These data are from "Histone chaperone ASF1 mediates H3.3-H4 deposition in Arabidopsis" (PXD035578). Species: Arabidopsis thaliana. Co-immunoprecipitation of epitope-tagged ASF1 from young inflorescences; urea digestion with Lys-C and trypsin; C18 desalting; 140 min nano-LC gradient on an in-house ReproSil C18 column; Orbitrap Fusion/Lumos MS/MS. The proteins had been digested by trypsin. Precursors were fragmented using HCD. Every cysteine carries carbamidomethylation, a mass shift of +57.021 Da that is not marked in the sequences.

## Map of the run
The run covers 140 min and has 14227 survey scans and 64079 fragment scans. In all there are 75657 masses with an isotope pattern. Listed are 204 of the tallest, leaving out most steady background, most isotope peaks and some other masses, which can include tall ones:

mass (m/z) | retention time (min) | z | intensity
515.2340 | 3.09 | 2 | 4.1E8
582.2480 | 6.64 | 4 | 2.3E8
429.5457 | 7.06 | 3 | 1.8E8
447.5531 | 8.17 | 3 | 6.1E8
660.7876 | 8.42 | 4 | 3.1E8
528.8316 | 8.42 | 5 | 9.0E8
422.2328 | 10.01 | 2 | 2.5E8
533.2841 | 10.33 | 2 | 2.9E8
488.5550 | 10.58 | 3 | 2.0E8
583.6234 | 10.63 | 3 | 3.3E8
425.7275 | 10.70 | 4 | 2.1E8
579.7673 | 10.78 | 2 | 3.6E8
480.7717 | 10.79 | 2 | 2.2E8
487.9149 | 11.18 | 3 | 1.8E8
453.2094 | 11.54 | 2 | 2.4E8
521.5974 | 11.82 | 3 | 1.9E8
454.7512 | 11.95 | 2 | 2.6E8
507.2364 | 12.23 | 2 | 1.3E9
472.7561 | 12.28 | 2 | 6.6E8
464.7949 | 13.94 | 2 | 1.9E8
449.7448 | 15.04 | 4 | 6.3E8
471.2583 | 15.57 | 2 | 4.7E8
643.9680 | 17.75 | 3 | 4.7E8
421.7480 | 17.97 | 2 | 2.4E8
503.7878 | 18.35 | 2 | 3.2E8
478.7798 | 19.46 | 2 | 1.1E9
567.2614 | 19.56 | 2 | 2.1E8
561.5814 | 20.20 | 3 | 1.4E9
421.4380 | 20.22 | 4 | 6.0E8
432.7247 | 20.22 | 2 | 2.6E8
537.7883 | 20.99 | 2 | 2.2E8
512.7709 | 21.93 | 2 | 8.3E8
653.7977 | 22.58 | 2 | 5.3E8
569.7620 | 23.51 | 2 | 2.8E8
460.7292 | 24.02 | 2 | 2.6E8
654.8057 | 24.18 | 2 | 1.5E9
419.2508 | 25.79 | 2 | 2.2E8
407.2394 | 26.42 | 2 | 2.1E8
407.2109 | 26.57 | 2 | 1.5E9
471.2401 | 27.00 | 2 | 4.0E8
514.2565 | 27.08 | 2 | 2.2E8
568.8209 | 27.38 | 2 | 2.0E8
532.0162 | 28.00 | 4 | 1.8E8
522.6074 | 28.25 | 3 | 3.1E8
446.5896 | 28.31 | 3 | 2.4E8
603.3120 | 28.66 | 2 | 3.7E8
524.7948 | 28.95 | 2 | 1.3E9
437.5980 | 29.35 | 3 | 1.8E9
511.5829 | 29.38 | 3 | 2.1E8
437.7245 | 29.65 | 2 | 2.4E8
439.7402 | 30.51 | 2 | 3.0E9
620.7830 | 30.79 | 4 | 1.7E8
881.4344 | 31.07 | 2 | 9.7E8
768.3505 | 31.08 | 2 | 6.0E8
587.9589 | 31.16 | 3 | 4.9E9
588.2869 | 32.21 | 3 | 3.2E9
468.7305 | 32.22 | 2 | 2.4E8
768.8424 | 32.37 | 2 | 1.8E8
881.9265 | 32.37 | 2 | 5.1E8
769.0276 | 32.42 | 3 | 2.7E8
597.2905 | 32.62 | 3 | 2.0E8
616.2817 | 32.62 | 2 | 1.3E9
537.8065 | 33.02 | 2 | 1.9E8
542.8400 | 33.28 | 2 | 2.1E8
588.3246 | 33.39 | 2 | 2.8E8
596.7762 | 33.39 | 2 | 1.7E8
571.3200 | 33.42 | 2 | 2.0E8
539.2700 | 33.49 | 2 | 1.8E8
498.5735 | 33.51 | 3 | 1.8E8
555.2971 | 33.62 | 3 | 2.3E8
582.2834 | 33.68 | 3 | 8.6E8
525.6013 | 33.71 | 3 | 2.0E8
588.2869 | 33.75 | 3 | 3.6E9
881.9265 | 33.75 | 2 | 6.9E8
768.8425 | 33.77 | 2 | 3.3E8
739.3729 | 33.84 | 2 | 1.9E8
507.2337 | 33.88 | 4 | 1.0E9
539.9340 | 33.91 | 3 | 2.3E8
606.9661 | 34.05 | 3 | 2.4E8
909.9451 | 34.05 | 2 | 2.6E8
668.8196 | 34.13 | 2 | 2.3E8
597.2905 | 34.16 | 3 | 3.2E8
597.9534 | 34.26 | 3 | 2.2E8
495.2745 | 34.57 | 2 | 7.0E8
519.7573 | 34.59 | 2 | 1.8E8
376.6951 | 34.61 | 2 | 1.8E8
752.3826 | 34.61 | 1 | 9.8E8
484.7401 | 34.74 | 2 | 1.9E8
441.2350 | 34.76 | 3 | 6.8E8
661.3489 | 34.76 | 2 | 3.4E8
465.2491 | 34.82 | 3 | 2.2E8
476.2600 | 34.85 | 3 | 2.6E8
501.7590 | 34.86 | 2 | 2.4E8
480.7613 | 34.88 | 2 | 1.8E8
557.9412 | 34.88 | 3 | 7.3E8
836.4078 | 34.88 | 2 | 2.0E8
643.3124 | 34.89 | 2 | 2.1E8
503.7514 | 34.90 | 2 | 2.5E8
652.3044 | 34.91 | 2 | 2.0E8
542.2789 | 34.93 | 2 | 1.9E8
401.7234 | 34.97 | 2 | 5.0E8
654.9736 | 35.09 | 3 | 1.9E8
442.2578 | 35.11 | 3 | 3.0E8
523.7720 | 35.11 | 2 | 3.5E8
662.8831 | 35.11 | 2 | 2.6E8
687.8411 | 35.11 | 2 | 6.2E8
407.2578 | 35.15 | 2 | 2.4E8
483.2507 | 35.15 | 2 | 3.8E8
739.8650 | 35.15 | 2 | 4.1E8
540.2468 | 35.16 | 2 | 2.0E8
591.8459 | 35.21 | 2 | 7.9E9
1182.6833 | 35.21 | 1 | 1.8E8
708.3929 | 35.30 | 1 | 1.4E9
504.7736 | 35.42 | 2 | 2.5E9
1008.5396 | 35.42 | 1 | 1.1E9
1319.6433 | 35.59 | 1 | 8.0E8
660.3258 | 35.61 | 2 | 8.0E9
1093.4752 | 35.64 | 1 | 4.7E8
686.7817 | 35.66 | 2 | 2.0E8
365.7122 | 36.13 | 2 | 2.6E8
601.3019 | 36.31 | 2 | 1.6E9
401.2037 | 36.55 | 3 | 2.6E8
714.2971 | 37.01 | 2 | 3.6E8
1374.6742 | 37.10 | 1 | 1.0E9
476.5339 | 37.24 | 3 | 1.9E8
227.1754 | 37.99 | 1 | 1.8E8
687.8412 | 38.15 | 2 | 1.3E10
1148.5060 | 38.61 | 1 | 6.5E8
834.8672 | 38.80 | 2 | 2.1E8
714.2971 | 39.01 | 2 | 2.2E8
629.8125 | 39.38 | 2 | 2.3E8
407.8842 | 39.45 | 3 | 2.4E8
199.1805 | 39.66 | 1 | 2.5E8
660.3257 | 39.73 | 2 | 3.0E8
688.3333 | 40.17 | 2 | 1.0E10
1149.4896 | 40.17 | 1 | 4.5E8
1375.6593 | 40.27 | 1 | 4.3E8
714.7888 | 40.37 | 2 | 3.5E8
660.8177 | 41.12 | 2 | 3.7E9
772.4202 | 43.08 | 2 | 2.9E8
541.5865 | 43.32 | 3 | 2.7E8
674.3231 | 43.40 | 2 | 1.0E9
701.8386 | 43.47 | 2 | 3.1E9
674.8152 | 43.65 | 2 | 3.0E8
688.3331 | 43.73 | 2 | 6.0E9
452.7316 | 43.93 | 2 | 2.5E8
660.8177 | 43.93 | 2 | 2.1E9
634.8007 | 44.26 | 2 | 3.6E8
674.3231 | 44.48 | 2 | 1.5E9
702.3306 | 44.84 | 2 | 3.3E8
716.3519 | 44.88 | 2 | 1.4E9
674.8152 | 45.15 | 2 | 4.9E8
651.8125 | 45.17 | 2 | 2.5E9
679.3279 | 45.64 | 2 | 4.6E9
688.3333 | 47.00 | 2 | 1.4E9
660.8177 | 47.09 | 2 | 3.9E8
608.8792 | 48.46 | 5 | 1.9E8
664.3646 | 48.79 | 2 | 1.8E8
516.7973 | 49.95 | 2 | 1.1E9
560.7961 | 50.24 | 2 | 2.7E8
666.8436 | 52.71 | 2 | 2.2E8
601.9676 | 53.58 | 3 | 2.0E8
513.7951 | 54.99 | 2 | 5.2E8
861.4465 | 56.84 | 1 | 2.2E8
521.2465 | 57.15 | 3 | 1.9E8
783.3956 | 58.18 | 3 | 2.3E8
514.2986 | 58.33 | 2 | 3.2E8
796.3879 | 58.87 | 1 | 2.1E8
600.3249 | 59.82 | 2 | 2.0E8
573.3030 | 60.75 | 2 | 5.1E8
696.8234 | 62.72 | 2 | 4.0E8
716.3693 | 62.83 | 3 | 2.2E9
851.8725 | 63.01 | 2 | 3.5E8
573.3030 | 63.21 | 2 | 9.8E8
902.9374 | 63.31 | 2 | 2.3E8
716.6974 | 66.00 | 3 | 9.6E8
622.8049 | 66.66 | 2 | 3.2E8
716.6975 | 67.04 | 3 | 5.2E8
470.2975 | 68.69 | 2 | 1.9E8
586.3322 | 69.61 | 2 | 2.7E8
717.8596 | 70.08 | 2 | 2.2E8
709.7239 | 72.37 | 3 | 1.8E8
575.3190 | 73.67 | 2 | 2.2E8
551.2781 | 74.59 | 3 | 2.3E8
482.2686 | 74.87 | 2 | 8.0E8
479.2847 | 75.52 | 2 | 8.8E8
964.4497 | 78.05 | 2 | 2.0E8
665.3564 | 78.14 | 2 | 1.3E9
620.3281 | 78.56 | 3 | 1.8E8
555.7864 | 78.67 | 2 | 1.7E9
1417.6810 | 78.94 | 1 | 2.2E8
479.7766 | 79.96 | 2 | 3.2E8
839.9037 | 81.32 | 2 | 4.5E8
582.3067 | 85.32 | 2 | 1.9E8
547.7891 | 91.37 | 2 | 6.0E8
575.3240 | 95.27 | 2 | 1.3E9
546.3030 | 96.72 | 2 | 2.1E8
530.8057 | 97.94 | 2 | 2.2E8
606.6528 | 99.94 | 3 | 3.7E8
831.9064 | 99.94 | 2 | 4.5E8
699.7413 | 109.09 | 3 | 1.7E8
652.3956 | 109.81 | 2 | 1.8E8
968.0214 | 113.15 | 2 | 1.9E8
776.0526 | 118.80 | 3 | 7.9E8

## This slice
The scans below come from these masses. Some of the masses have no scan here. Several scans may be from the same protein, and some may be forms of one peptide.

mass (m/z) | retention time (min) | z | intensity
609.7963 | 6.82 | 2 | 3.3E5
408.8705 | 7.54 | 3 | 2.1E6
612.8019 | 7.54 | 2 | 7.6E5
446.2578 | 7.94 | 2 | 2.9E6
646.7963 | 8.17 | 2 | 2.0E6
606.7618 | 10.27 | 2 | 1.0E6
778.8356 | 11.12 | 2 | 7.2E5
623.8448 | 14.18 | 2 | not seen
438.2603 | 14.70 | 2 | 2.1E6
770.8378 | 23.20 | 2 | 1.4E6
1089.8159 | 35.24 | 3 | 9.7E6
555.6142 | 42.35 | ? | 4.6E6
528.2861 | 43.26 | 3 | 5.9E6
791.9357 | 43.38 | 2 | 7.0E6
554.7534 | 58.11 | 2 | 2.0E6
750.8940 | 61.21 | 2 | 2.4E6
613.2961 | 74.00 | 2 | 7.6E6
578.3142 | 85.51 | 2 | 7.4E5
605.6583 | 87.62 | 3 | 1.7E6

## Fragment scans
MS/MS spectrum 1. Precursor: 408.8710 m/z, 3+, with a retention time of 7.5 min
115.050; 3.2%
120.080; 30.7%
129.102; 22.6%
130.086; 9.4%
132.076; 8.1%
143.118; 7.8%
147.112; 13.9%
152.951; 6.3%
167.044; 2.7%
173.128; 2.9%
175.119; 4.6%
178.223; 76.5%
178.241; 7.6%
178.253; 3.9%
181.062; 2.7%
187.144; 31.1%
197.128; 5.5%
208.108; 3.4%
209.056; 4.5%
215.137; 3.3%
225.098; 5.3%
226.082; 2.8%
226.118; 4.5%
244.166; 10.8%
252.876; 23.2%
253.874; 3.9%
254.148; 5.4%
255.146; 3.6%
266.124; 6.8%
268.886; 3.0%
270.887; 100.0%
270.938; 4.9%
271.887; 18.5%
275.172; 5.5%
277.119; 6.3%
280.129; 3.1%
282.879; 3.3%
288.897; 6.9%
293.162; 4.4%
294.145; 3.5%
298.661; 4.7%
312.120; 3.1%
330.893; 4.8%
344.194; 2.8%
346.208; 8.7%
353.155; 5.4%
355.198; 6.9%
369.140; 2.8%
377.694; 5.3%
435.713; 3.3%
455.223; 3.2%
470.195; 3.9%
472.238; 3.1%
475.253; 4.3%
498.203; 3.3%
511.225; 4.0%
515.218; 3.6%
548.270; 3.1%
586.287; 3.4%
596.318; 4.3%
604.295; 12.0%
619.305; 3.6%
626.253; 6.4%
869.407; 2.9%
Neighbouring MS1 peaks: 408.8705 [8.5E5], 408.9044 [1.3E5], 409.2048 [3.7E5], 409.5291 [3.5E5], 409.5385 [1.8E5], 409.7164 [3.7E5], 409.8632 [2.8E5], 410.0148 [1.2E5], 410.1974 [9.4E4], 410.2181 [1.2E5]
What each peak is:
129.102 y_1-18
147.112 y_1
244.166 y_2
130.086 y_1-17
355.198 y_3-17
377.694 y_7^2
225.098 b_2-18
298.661 y_5^2
596.318 y_5
255.146 y_4^2
869.407 y_8
226.082 b_2-17
Likeliest peptide: NQIDGTSHQPK
How sure: strong, 85%
From: AT-rich interactive domain-containing protein 4 (ARID4, Q6NQ79)

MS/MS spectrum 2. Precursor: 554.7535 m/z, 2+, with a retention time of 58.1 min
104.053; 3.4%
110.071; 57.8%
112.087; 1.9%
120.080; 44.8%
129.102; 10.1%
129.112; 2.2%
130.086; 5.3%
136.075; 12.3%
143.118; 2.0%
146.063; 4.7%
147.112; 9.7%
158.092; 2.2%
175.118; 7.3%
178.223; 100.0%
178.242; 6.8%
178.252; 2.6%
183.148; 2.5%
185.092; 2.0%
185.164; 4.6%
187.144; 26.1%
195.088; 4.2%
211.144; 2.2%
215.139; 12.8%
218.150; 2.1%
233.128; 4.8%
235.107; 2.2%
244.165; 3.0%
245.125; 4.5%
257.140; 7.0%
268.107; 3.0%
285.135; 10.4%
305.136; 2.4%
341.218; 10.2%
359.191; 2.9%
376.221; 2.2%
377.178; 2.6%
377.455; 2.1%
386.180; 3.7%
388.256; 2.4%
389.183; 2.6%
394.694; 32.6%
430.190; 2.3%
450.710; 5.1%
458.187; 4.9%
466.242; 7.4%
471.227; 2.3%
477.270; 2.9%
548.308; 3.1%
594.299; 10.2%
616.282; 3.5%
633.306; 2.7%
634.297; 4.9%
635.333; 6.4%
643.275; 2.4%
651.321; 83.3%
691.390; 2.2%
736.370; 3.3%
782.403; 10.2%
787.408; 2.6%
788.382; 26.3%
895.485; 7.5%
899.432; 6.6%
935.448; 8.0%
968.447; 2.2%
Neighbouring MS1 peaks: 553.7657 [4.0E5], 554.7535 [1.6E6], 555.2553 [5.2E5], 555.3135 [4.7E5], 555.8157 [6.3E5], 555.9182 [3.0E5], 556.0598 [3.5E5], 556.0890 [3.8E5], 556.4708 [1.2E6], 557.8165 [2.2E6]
What each peak is:
651.321 y_6
110.071 Imm-H
120.080 Imm-F
394.694 y_7^2
788.382 y_7
285.135 int(FH)
594.299 y_5
935.448 y_8
466.242 y_4
175.118 y_1
257.140 int(FH-28)
458.187 b_3
634.297 y_6-17
146.063 a_1
245.125 y_2-17
195.088 int(HG)
386.180 y_7-17^2
104.053 Imm-M
633.306 y_6-18
430.190 a_3
158.092 y_1-17
235.107 int(FS)
112.087 Imm-R-17
Likeliest peptide: (+42.01)-MFHGQGFSR
How sure: very strong, 99%
From: AT-rich interactive domain-containing protein 4 (ARID4, Q6NQ79)

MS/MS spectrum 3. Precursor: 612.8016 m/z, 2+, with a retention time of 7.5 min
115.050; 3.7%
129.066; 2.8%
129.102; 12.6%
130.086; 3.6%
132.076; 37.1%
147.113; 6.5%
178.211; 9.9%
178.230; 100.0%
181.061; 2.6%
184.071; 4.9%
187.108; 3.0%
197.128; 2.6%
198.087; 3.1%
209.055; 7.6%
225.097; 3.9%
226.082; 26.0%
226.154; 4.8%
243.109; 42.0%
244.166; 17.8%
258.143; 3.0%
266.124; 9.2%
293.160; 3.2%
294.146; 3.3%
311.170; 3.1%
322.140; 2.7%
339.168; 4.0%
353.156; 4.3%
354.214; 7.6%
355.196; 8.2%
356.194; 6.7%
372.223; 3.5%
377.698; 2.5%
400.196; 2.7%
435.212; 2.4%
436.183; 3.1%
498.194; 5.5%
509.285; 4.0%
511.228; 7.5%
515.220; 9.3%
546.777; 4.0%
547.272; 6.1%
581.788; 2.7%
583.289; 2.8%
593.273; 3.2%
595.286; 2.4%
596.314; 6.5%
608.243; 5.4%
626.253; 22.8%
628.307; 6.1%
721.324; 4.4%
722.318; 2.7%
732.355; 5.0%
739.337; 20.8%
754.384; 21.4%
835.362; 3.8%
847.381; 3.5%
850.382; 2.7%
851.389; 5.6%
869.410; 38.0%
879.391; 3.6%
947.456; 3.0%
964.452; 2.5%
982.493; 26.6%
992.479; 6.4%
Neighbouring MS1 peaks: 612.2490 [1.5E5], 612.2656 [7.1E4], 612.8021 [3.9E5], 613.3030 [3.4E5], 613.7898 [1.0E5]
The same neutral mass as scan 1, in a different charge state and at about the same time. Recurring here: scan 1's y_1, y_2, y_5, y_7^2 and y_8.
What each peak is:
243.109 b_2
869.410 y_8
982.493 y_9
226.082 b_2-17
754.384 y_7
244.166 y_2
129.102 y_1-18
266.124 int(HQ)
355.196 y_3-17
354.214 y_3-18
356.194 b_3
147.113 y_1
596.314 y_5
547.272 y_10-17^2
226.154 y_2-18
353.156 int(SHQ)
509.285 y_4
339.168 b_3-17
546.777 y_10-18^2
225.097 b_2-18
835.362 b_8-18
130.086 y_1-17
372.223 y_3
377.698 y_7^2
435.212 y_8^2
Likeliest peptide: NQIDGTSHQPK
How sure: very strong, 99%
From: AT-rich interactive domain-containing protein 4 (ARID4, Q6NQ79)

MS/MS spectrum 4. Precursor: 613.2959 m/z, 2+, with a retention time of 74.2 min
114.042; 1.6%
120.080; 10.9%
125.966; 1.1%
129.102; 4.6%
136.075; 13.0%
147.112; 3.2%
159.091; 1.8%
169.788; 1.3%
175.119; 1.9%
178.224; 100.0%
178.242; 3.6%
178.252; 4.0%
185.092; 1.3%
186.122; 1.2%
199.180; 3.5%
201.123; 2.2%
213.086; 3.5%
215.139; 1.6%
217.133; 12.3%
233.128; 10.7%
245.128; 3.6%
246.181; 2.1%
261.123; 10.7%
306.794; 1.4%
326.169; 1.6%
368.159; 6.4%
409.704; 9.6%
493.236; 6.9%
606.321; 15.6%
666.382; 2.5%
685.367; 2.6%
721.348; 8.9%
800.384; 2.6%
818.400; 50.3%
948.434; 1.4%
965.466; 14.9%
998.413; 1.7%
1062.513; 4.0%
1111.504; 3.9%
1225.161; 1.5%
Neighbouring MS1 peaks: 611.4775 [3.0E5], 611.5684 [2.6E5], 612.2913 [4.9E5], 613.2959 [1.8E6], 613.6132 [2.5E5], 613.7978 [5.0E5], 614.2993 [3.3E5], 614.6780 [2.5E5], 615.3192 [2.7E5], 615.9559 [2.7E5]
What each peak is:
818.400 y_8
606.321 y_6
965.466 y_9
136.075 Imm-Y
217.133 int(PF-28)
120.080 Imm-F
233.128 a_2
261.123 b_2
409.704 y_8^2
721.348 y_7
493.236 y_5
1062.513 y_10
245.128 int(PF)
213.086 int(PD)
800.384 y_8-18
201.123 int(LS)
175.119 y_1
326.169 int(PDL)
948.434 y_9-17
185.092 int(PD-28)
Likeliest peptide: YPFPDLSSSGR
How sure: very strong, 99%
From: AT-rich interactive domain-containing protein 4 (ARID4, Q6NQ79)

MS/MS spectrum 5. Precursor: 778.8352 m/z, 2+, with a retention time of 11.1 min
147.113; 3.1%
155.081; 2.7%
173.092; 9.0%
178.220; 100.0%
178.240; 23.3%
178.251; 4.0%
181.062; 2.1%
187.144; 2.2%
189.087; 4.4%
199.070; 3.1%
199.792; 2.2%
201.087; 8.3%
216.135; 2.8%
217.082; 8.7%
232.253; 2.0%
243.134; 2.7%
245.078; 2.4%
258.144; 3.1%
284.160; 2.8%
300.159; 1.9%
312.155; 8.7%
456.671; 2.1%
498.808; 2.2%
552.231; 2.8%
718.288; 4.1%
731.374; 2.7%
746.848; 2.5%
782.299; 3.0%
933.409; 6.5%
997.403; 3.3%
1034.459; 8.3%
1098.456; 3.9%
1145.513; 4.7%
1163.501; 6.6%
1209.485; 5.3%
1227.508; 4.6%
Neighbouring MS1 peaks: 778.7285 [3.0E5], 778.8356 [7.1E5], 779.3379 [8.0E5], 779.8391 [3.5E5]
What each peak is:
217.082 b_2
312.155 b_3-18
1034.459 y_9-64
1163.501 y_10-64
933.409 y_8-64
1209.485 y_10-18
1227.508 y_10
189.087 a_2
718.288 y_6-64
1098.456 y_9
997.403 y_8
147.113 y_1
199.070 b_2-18
258.144 y_2-18
782.299 y_6
552.231 y_4
Likeliest peptide: DTIETSKDDM(+15.99)EEK
How sure: very strong, 99%
From: CCHC-type domain-containing protein (C24_LOCUS25068, A0A5S9YCR3)

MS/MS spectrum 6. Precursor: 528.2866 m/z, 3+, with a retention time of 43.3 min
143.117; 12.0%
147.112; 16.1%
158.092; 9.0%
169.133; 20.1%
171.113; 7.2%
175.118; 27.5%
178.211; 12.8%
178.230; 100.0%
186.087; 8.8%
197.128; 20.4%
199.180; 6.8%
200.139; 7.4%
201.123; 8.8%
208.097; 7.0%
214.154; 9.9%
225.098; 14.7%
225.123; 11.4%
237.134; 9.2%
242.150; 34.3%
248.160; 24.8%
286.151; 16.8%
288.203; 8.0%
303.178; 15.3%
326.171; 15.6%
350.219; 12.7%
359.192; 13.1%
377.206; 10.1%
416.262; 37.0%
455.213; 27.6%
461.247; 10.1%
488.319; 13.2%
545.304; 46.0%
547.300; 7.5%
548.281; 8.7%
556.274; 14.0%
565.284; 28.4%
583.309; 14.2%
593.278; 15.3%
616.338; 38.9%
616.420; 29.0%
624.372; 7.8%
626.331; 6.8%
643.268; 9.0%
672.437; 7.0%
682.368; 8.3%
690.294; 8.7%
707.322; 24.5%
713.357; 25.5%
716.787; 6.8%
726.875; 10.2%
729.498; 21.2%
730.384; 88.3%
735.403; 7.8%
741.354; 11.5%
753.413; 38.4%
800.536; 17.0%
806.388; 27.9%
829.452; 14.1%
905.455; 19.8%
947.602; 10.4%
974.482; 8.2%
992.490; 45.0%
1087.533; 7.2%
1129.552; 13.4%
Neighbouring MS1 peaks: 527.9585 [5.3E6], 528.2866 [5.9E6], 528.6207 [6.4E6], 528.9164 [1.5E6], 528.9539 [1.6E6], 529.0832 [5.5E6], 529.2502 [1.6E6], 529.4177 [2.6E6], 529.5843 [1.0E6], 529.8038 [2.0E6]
What each peak is:
992.490 y_9
242.150 b_2
565.284 y_10^2
806.388 y_7
248.160 y_2
707.322 y_6
905.455 y_8
147.112 y_1
593.278 y_5
556.274 y_10-18^2
1129.552 y_10
359.192 y_3-18
350.219 int(LVH)
225.123 b_2-17
726.875 y_13-17^2
377.206 y_3
214.154 a_2
690.294 y_6-17
974.482 y_9-18
Likeliest peptide: IQLVHSVVNSEETK
How sure: very strong, 99%
From: AT-rich interactive domain-containing protein 4 (ARID4, Q6NQ79)

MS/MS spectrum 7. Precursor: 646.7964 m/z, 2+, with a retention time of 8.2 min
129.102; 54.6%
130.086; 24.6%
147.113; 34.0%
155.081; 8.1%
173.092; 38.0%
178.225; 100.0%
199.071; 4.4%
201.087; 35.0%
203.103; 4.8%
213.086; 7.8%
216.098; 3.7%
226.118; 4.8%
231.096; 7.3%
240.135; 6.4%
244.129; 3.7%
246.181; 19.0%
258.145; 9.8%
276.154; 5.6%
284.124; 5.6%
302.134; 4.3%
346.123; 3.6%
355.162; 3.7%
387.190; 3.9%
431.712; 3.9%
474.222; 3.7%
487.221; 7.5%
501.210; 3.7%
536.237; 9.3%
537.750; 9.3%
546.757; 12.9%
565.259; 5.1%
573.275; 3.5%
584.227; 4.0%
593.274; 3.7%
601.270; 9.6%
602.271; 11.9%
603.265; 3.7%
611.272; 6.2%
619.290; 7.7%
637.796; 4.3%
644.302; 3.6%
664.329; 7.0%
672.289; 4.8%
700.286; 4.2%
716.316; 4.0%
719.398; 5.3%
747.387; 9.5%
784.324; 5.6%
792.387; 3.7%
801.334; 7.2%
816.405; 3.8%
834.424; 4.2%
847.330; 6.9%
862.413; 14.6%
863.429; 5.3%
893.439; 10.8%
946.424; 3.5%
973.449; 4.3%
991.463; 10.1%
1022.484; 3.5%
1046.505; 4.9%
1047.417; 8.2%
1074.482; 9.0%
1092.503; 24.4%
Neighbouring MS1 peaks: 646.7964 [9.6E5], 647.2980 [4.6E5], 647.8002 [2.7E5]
What each peak is: no assignments
Likeliest peptide: no peptide assigned

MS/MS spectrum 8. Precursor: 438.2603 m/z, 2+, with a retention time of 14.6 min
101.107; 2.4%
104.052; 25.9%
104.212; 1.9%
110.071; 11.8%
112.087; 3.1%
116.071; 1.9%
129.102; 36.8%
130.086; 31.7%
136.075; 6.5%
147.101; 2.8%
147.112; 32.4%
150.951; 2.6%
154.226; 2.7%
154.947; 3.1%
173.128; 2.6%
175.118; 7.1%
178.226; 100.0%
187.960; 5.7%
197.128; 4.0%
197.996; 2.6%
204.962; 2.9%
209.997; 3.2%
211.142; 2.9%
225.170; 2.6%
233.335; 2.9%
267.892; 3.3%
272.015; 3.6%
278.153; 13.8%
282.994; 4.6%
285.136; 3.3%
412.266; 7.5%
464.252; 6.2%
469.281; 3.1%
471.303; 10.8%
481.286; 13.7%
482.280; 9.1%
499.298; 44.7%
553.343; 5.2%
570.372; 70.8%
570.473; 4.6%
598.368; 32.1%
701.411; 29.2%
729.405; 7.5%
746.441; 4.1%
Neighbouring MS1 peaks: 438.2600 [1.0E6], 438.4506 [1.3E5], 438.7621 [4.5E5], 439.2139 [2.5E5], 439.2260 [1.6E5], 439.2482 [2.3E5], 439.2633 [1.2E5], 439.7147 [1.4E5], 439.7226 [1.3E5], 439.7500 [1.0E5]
What each peak is:
570.372 a_6
499.298 b_5
129.102 y_1-18
147.112 y_1
598.368 b_6
130.086 y_1-17
701.411 a_7
104.052 Imm-M
278.153 y_2
481.286 b_5-18
471.303 a_5
729.405 b_7
412.266 b_4
464.252 y_4
112.087 Imm-R-17
101.107 Imm-K
Likeliest peptide: RLAASVMK
How sure: strong, 95%
From: Large ribosomal subunit protein eL19x (RPL19A, Q9SRX2) (or a close relative)

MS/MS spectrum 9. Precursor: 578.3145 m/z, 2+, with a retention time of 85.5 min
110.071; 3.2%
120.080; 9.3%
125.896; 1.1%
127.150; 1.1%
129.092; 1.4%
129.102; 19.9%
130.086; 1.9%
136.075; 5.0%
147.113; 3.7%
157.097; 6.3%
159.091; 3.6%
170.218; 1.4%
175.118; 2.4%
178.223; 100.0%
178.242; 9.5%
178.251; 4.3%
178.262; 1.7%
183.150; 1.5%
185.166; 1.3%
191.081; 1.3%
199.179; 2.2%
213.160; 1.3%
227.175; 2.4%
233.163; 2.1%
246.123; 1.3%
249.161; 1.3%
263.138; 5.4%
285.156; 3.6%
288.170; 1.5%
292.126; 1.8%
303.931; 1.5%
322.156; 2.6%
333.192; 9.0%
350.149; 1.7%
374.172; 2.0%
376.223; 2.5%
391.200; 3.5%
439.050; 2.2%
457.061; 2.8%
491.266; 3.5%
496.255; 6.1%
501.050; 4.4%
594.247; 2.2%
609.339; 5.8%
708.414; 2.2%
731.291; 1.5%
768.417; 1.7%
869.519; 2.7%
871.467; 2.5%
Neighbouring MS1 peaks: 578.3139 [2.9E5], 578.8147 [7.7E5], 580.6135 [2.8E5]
What each peak is:
129.102 a_2
333.192 y_2
157.097 b_2
496.255 y_3
609.339 y_4
136.075 Imm-Y
147.113 y_1
285.156 b_3
159.091 Imm-W
391.200 int(VQY)
871.467 y_6
376.223 int(YVI)
708.414 y_5
130.086 y_1-17
Likeliest peptide: GVQYVIYWK
How sure: very strong, 99%
From: AT-rich interactive domain-containing protein 4 (ARID4, Q6NQ79)

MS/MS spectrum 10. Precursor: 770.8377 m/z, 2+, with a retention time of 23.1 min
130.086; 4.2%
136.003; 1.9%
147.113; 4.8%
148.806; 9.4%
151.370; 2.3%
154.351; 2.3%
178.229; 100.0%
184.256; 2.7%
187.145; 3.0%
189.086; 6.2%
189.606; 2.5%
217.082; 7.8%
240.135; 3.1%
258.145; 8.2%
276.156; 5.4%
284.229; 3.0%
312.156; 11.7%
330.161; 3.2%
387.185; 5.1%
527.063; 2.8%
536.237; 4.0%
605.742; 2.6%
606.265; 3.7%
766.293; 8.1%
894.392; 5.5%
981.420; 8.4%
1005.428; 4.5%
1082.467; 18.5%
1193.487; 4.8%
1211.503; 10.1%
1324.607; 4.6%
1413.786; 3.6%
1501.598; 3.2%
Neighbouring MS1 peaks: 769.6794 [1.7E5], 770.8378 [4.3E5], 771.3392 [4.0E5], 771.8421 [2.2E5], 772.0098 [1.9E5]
Relative to scan 5, the neutral mass is about 15.99 Da lighter. The peaks in common include scan 5's b_2 and y_1. Shifted by that mass: that scan's y_4 to 536.237, y_6 to 766.293, y_8 to 981.420, y_9 to 1082.467, y_10 to 1211.503.
What each peak is:
1082.467 y_9
312.156 b_3-18
1211.503 y_10
981.420 y_8
258.145 y_2-18
766.293 y_6
217.082 b_2
189.086 a_2
894.392 y_7
276.156 y_2
387.185 y_3-18
1193.487 y_10-18
147.113 y_1
1324.607 y_11
1005.428 b_9
130.086 y_1-17
536.237 y_4
606.265 y_10^2
330.161 b_3
Likeliest peptide: DTIETSKDDMEEK
How sure: very strong, 99%
From: CCHC-type domain-containing protein (C24_LOCUS25068, A0A5S9YCR3)

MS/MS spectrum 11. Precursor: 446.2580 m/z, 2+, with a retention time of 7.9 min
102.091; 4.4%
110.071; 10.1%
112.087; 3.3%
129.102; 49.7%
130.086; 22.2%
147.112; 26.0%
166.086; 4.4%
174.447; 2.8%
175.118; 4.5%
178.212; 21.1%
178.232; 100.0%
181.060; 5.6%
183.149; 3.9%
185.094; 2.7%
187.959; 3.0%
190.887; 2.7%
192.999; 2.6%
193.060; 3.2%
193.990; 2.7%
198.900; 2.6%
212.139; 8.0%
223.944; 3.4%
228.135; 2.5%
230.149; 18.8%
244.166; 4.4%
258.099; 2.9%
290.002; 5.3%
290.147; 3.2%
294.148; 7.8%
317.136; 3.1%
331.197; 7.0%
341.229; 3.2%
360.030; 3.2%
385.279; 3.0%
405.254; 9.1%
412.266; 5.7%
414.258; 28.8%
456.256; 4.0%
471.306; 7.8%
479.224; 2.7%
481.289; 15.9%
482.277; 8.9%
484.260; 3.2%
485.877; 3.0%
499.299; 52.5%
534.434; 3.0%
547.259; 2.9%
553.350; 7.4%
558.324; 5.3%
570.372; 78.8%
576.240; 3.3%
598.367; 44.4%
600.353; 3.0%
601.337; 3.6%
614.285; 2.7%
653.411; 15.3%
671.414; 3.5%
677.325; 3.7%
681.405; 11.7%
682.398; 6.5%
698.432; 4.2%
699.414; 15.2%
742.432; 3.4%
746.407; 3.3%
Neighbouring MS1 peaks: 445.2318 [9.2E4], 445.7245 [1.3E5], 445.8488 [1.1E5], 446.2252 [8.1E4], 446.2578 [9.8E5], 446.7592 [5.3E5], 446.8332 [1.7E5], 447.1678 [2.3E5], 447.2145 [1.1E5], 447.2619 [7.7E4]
Relative to scan 8, the neutral mass is about 16.00 Da heavier. The peaks in common include scan 8's b_4, b_5, b_6 and y_1. Shifted by that mass: that scan's y_2 to 294.148.
What each peak is:
570.372 a_6
499.299 b_5
129.102 y_1-18
598.367 b_6
414.258 parent-64^2
147.112 y_1
130.086 y_1-17
230.149 y_2-64
481.289 b_5-18
681.405 b_7-64
482.277 b_5-17
294.148 y_2
471.306 a_5
412.266 b_4
558.324 y_6-64
112.087 Imm-R-17
341.229 b_3
Likeliest peptide: RLAASVM(+15.99)K
How sure: very strong, 98%
From: Large ribosomal subunit protein eL19x (RPL19A, Q9SRX2) (or a close relative)

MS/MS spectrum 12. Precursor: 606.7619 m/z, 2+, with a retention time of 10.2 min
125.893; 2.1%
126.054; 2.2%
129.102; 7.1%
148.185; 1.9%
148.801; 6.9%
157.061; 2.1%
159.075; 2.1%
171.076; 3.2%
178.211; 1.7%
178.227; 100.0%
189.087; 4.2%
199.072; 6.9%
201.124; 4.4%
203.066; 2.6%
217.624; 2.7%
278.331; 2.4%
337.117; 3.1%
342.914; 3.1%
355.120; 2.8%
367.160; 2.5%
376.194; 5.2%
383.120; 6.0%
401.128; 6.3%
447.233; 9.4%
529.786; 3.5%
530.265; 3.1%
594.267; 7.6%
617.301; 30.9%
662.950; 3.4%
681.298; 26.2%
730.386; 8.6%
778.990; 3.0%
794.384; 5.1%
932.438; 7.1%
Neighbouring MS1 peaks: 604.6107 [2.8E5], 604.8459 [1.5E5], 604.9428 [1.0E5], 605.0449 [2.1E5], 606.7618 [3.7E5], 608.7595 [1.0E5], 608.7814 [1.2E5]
What each peak is:
617.301 y_6-64
681.298 y_6
447.233 y_4
730.386 y_7-64
594.267 y_5
932.438 y_9-64
199.072 b_2-18
401.128 b_4-18
376.194 y_3
794.384 y_7
189.087 a_2
530.265 y_5-64
Likeliest peptide: ESSDISM(+15.99)ANSR
How sure: very strong, 99%
From: Large ribosomal subunit protein eL19x (RPL19A, Q9SRX2)

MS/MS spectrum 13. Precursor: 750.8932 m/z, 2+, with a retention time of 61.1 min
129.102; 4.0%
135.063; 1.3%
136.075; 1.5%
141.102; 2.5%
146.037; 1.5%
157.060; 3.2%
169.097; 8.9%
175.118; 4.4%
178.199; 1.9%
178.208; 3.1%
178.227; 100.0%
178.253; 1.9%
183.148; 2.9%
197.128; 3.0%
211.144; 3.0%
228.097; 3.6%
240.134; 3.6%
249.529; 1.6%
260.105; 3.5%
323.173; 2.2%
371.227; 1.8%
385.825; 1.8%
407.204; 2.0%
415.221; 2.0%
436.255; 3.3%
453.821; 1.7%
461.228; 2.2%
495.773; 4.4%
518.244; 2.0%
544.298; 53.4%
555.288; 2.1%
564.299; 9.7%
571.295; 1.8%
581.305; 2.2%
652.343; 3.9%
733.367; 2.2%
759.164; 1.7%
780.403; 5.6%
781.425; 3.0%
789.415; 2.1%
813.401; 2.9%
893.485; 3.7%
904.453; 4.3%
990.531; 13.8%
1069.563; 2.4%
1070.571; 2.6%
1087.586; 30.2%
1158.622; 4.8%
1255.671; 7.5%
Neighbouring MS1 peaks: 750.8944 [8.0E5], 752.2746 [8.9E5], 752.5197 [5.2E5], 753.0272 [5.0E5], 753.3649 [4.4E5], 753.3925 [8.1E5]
What each peak is:
544.298 y_10^2
1087.586 y_10
990.531 y_9
169.097 int(AP)
1255.671 y_12
780.403 y_7
1158.622 y_11
495.773 y_9^2
175.118 y_1
652.343 y_6
893.485 y_8
228.097 b_3-18
240.134 int(APA)
436.255 int(PPLQ)
157.060 b_2-18
211.144 int(PL)
183.148 int(PL-28)
1070.571 y_10-17
141.102 int(AP-28)
1069.563 y_10-18
581.305 y_5
571.295 y_11-17^2
Likeliest peptide: SSAPAPPLQAGTFTR
How sure: very strong, 99%
From: AT-rich interactive domain-containing protein 4 (ARID4, Q6NQ79)

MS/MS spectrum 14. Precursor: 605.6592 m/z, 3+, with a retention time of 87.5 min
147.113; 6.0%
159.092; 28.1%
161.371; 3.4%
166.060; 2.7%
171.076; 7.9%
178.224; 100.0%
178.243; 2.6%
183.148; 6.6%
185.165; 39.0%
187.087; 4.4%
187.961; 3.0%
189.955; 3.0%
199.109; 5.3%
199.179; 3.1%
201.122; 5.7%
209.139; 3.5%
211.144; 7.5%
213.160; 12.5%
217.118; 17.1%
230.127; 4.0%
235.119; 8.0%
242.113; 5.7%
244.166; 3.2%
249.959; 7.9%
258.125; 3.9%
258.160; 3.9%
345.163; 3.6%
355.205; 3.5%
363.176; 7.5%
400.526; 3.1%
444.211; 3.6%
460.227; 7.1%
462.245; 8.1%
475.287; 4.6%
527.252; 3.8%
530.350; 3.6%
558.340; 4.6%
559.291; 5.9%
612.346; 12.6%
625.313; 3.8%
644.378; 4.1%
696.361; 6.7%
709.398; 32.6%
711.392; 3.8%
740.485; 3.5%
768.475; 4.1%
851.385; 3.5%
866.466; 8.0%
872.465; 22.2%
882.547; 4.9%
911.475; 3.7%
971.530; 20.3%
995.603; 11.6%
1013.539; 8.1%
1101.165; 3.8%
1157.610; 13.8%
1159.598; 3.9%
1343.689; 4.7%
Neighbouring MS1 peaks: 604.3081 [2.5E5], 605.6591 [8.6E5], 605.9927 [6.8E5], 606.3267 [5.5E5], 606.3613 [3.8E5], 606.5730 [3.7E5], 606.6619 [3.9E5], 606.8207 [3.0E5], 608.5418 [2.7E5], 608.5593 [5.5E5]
What each peak is:
185.165 a_2
709.398 y_6
159.092 Imm-W
872.465 y_7
971.530 y_8
1157.610 y_9
612.346 y_5
213.160 b_2
462.245 int(PHQV)
363.176 int(PHQ)
147.113 y_1
1343.689 y_10
475.287 y_4
355.205 y_6^2
Likeliest peptide: IVTSAWWVYPHQVTK
How sure: very strong, 99%
From: CCHC-type domain-containing protein (C24_LOCUS25068, A0A5S9YCR3)

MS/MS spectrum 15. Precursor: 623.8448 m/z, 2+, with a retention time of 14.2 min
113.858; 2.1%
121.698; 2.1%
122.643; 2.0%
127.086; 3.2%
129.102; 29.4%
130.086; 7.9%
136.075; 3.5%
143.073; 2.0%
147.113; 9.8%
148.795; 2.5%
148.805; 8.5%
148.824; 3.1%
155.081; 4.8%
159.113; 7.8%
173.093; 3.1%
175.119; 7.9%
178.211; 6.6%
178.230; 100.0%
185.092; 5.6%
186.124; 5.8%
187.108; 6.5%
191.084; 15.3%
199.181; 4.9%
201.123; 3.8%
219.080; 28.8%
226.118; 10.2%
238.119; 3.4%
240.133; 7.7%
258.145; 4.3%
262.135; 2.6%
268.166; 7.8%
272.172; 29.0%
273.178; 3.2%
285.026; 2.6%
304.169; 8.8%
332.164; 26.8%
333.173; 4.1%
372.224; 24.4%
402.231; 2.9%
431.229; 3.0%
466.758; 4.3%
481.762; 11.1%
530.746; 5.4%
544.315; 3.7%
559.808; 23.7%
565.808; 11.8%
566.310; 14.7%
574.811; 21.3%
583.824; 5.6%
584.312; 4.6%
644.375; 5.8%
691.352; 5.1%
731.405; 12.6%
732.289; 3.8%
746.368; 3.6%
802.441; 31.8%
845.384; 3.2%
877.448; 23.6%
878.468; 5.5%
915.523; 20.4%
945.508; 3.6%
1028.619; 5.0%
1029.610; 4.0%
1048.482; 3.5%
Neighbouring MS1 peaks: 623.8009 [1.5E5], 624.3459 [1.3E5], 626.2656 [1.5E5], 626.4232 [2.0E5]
What each peak is:
802.441 y_8
129.102 y_1-18
219.080 b_2
332.164 b_3
372.224 y_3
915.523 y_9
191.084 a_2
731.405 y_7
147.113 y_1
304.169 a_3
130.086 y_1-17
268.166 b_3-64
644.375 y_6
1028.619 y_10
155.081 b_2-64
258.145 y_2-17
Likeliest peptide: M(+15.99)ALLASSGKPQK
How sure: very strong, 99%
From: CCHC-type domain-containing protein (C24_LOCUS25068, A0A5S9YCR3)

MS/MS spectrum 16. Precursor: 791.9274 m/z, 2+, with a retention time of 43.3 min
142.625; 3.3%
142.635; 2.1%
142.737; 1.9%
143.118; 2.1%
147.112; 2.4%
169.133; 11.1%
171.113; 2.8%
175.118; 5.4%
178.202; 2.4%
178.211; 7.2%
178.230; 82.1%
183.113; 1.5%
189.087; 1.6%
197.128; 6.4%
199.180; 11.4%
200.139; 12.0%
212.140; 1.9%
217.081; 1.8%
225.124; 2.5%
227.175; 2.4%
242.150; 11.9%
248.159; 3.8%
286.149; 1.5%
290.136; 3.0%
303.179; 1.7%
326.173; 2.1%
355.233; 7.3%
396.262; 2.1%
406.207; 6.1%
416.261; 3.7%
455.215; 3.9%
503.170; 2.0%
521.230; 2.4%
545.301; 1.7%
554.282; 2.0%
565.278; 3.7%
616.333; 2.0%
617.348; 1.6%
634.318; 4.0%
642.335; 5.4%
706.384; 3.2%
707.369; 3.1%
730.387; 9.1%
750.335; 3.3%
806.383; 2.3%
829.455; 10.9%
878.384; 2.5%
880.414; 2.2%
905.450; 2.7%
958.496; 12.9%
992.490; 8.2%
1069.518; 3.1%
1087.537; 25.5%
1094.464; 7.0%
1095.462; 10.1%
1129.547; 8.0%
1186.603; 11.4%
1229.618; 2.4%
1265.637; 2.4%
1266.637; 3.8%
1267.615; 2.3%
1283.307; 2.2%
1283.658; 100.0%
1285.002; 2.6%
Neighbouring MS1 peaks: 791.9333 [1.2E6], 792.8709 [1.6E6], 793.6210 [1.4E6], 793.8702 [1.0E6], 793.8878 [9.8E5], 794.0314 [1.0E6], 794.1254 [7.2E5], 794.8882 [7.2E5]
The same neutral mass as scan 6, in a different charge state and at about the same time. Recurring here: scan 6's b_2, y_1, y_2, y_7, y_8, y_9, y_10 and y_10^2.
What each peak is:
242.150 b_2
992.490 y_9
1129.547 y_10
355.233 b_3
248.159 y_2
565.278 y_10^2
905.450 y_8
225.124 b_2-17
147.112 y_1
806.383 y_7
Likeliest peptide: IQLVHSVVNSEETK
How sure: strong, 90%
From: AT-rich interactive domain-containing protein 4 (ARID4, Q6NQ79)

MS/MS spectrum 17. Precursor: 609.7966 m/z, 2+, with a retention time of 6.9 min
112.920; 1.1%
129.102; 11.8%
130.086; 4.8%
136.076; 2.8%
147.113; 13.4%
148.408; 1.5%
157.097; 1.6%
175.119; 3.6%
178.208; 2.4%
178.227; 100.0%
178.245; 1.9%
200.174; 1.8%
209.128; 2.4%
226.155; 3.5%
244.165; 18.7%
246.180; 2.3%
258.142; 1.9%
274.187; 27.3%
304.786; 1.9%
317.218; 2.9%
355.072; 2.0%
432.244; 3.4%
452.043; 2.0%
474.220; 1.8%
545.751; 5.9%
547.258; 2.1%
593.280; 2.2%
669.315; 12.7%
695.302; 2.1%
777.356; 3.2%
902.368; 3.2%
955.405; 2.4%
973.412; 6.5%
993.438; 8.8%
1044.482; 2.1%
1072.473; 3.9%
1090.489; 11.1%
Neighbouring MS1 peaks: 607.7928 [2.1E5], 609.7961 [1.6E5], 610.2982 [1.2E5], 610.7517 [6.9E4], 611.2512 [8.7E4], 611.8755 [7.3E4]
What each peak is:
147.113 y_1
129.102 y_1-18
1090.489 y_10
993.438 y_9
973.412 b_9
545.751 y_10^2
130.086 y_1-17
1072.473 b_10
226.155 b_2
432.244 y_4
902.368 b_8
777.356 y_7
317.218 y_3
209.128 b_2-17
955.405 b_9-18
246.180 y_2
1044.482 a_10
Likeliest peptide: KPSEETDDAVK
How sure: very strong, 99%
From: CCHC-type domain-containing protein (C24_LOCUS25068, A0A5S9YCR3)

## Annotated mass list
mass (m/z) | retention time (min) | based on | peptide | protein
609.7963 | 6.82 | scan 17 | KPSEETDDAVK | CCHC-type domain-containing protein (A0A5S9YCR3)
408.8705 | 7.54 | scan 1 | NQIDGTSHQPK | ARID4
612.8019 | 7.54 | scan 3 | NQIDGTSHQPK | ARID4
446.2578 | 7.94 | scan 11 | RLAASVM(+15.99)K | RPL19A (or a close relative)
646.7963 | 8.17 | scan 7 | unknown | -
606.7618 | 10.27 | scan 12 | ESSDISM(+15.99)ANSR | RPL19A
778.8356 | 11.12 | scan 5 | DTIETSKDDM(+15.99)EEK | CCHC-type domain-containing protein (A0A5S9YCR3)
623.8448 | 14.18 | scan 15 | M(+15.99)ALLASSGKPQK | CCHC-type domain-containing protein (A0A5S9YCR3)
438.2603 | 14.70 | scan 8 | RLAASVMK | RPL19A (or a close relative)
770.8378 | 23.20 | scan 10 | DTIETSKDDMEEK | CCHC-type domain-containing protein (A0A5S9YCR3)
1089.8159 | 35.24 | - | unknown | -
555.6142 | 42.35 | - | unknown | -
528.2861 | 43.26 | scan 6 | IQLVHSVVNSEETK | ARID4
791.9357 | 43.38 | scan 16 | IQLVHSVVNSEETK | ARID4
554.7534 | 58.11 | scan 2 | (+42.01)-MFHGQGFSR | ARID4
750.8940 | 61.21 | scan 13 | SSAPAPPLQAGTFTR | ARID4
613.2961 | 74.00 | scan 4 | YPFPDLSSSGR | ARID4
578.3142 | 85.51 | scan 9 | GVQYVIYWK | ARID4
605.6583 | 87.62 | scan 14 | IVTSAWWVYPHQVTK | CCHC-type domain-containing protein (A0A5S9YCR3)

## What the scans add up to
- Scans 1, 2, 3, 4, 6, 9, 13 and 16: 6 peptides of AT-rich interactive domain-containing protein 4 (ARID4, Q6NQ79). These scans cover residues 1-9, 28-49, 134-142, 284-298 and 344-357 of its 747 residues.
- Scans 5, 10, 14, 15 and 17: 4 peptides of CCHC-type domain-containing protein (C24_LOCUS25068, A0A5S9YCR3). These scans cover residues 617-631, 777-789, 886-897 and 914-924 of its 1080 residues.
- Scans 8, 11 and 12: 2 peptides of Large ribosomal subunit protein eL19x (RPL19A, Q9SRX2). These scans cover residues 9-16 and 28-38 of its 214 residues. 1 of the peptides could also come from a close relative.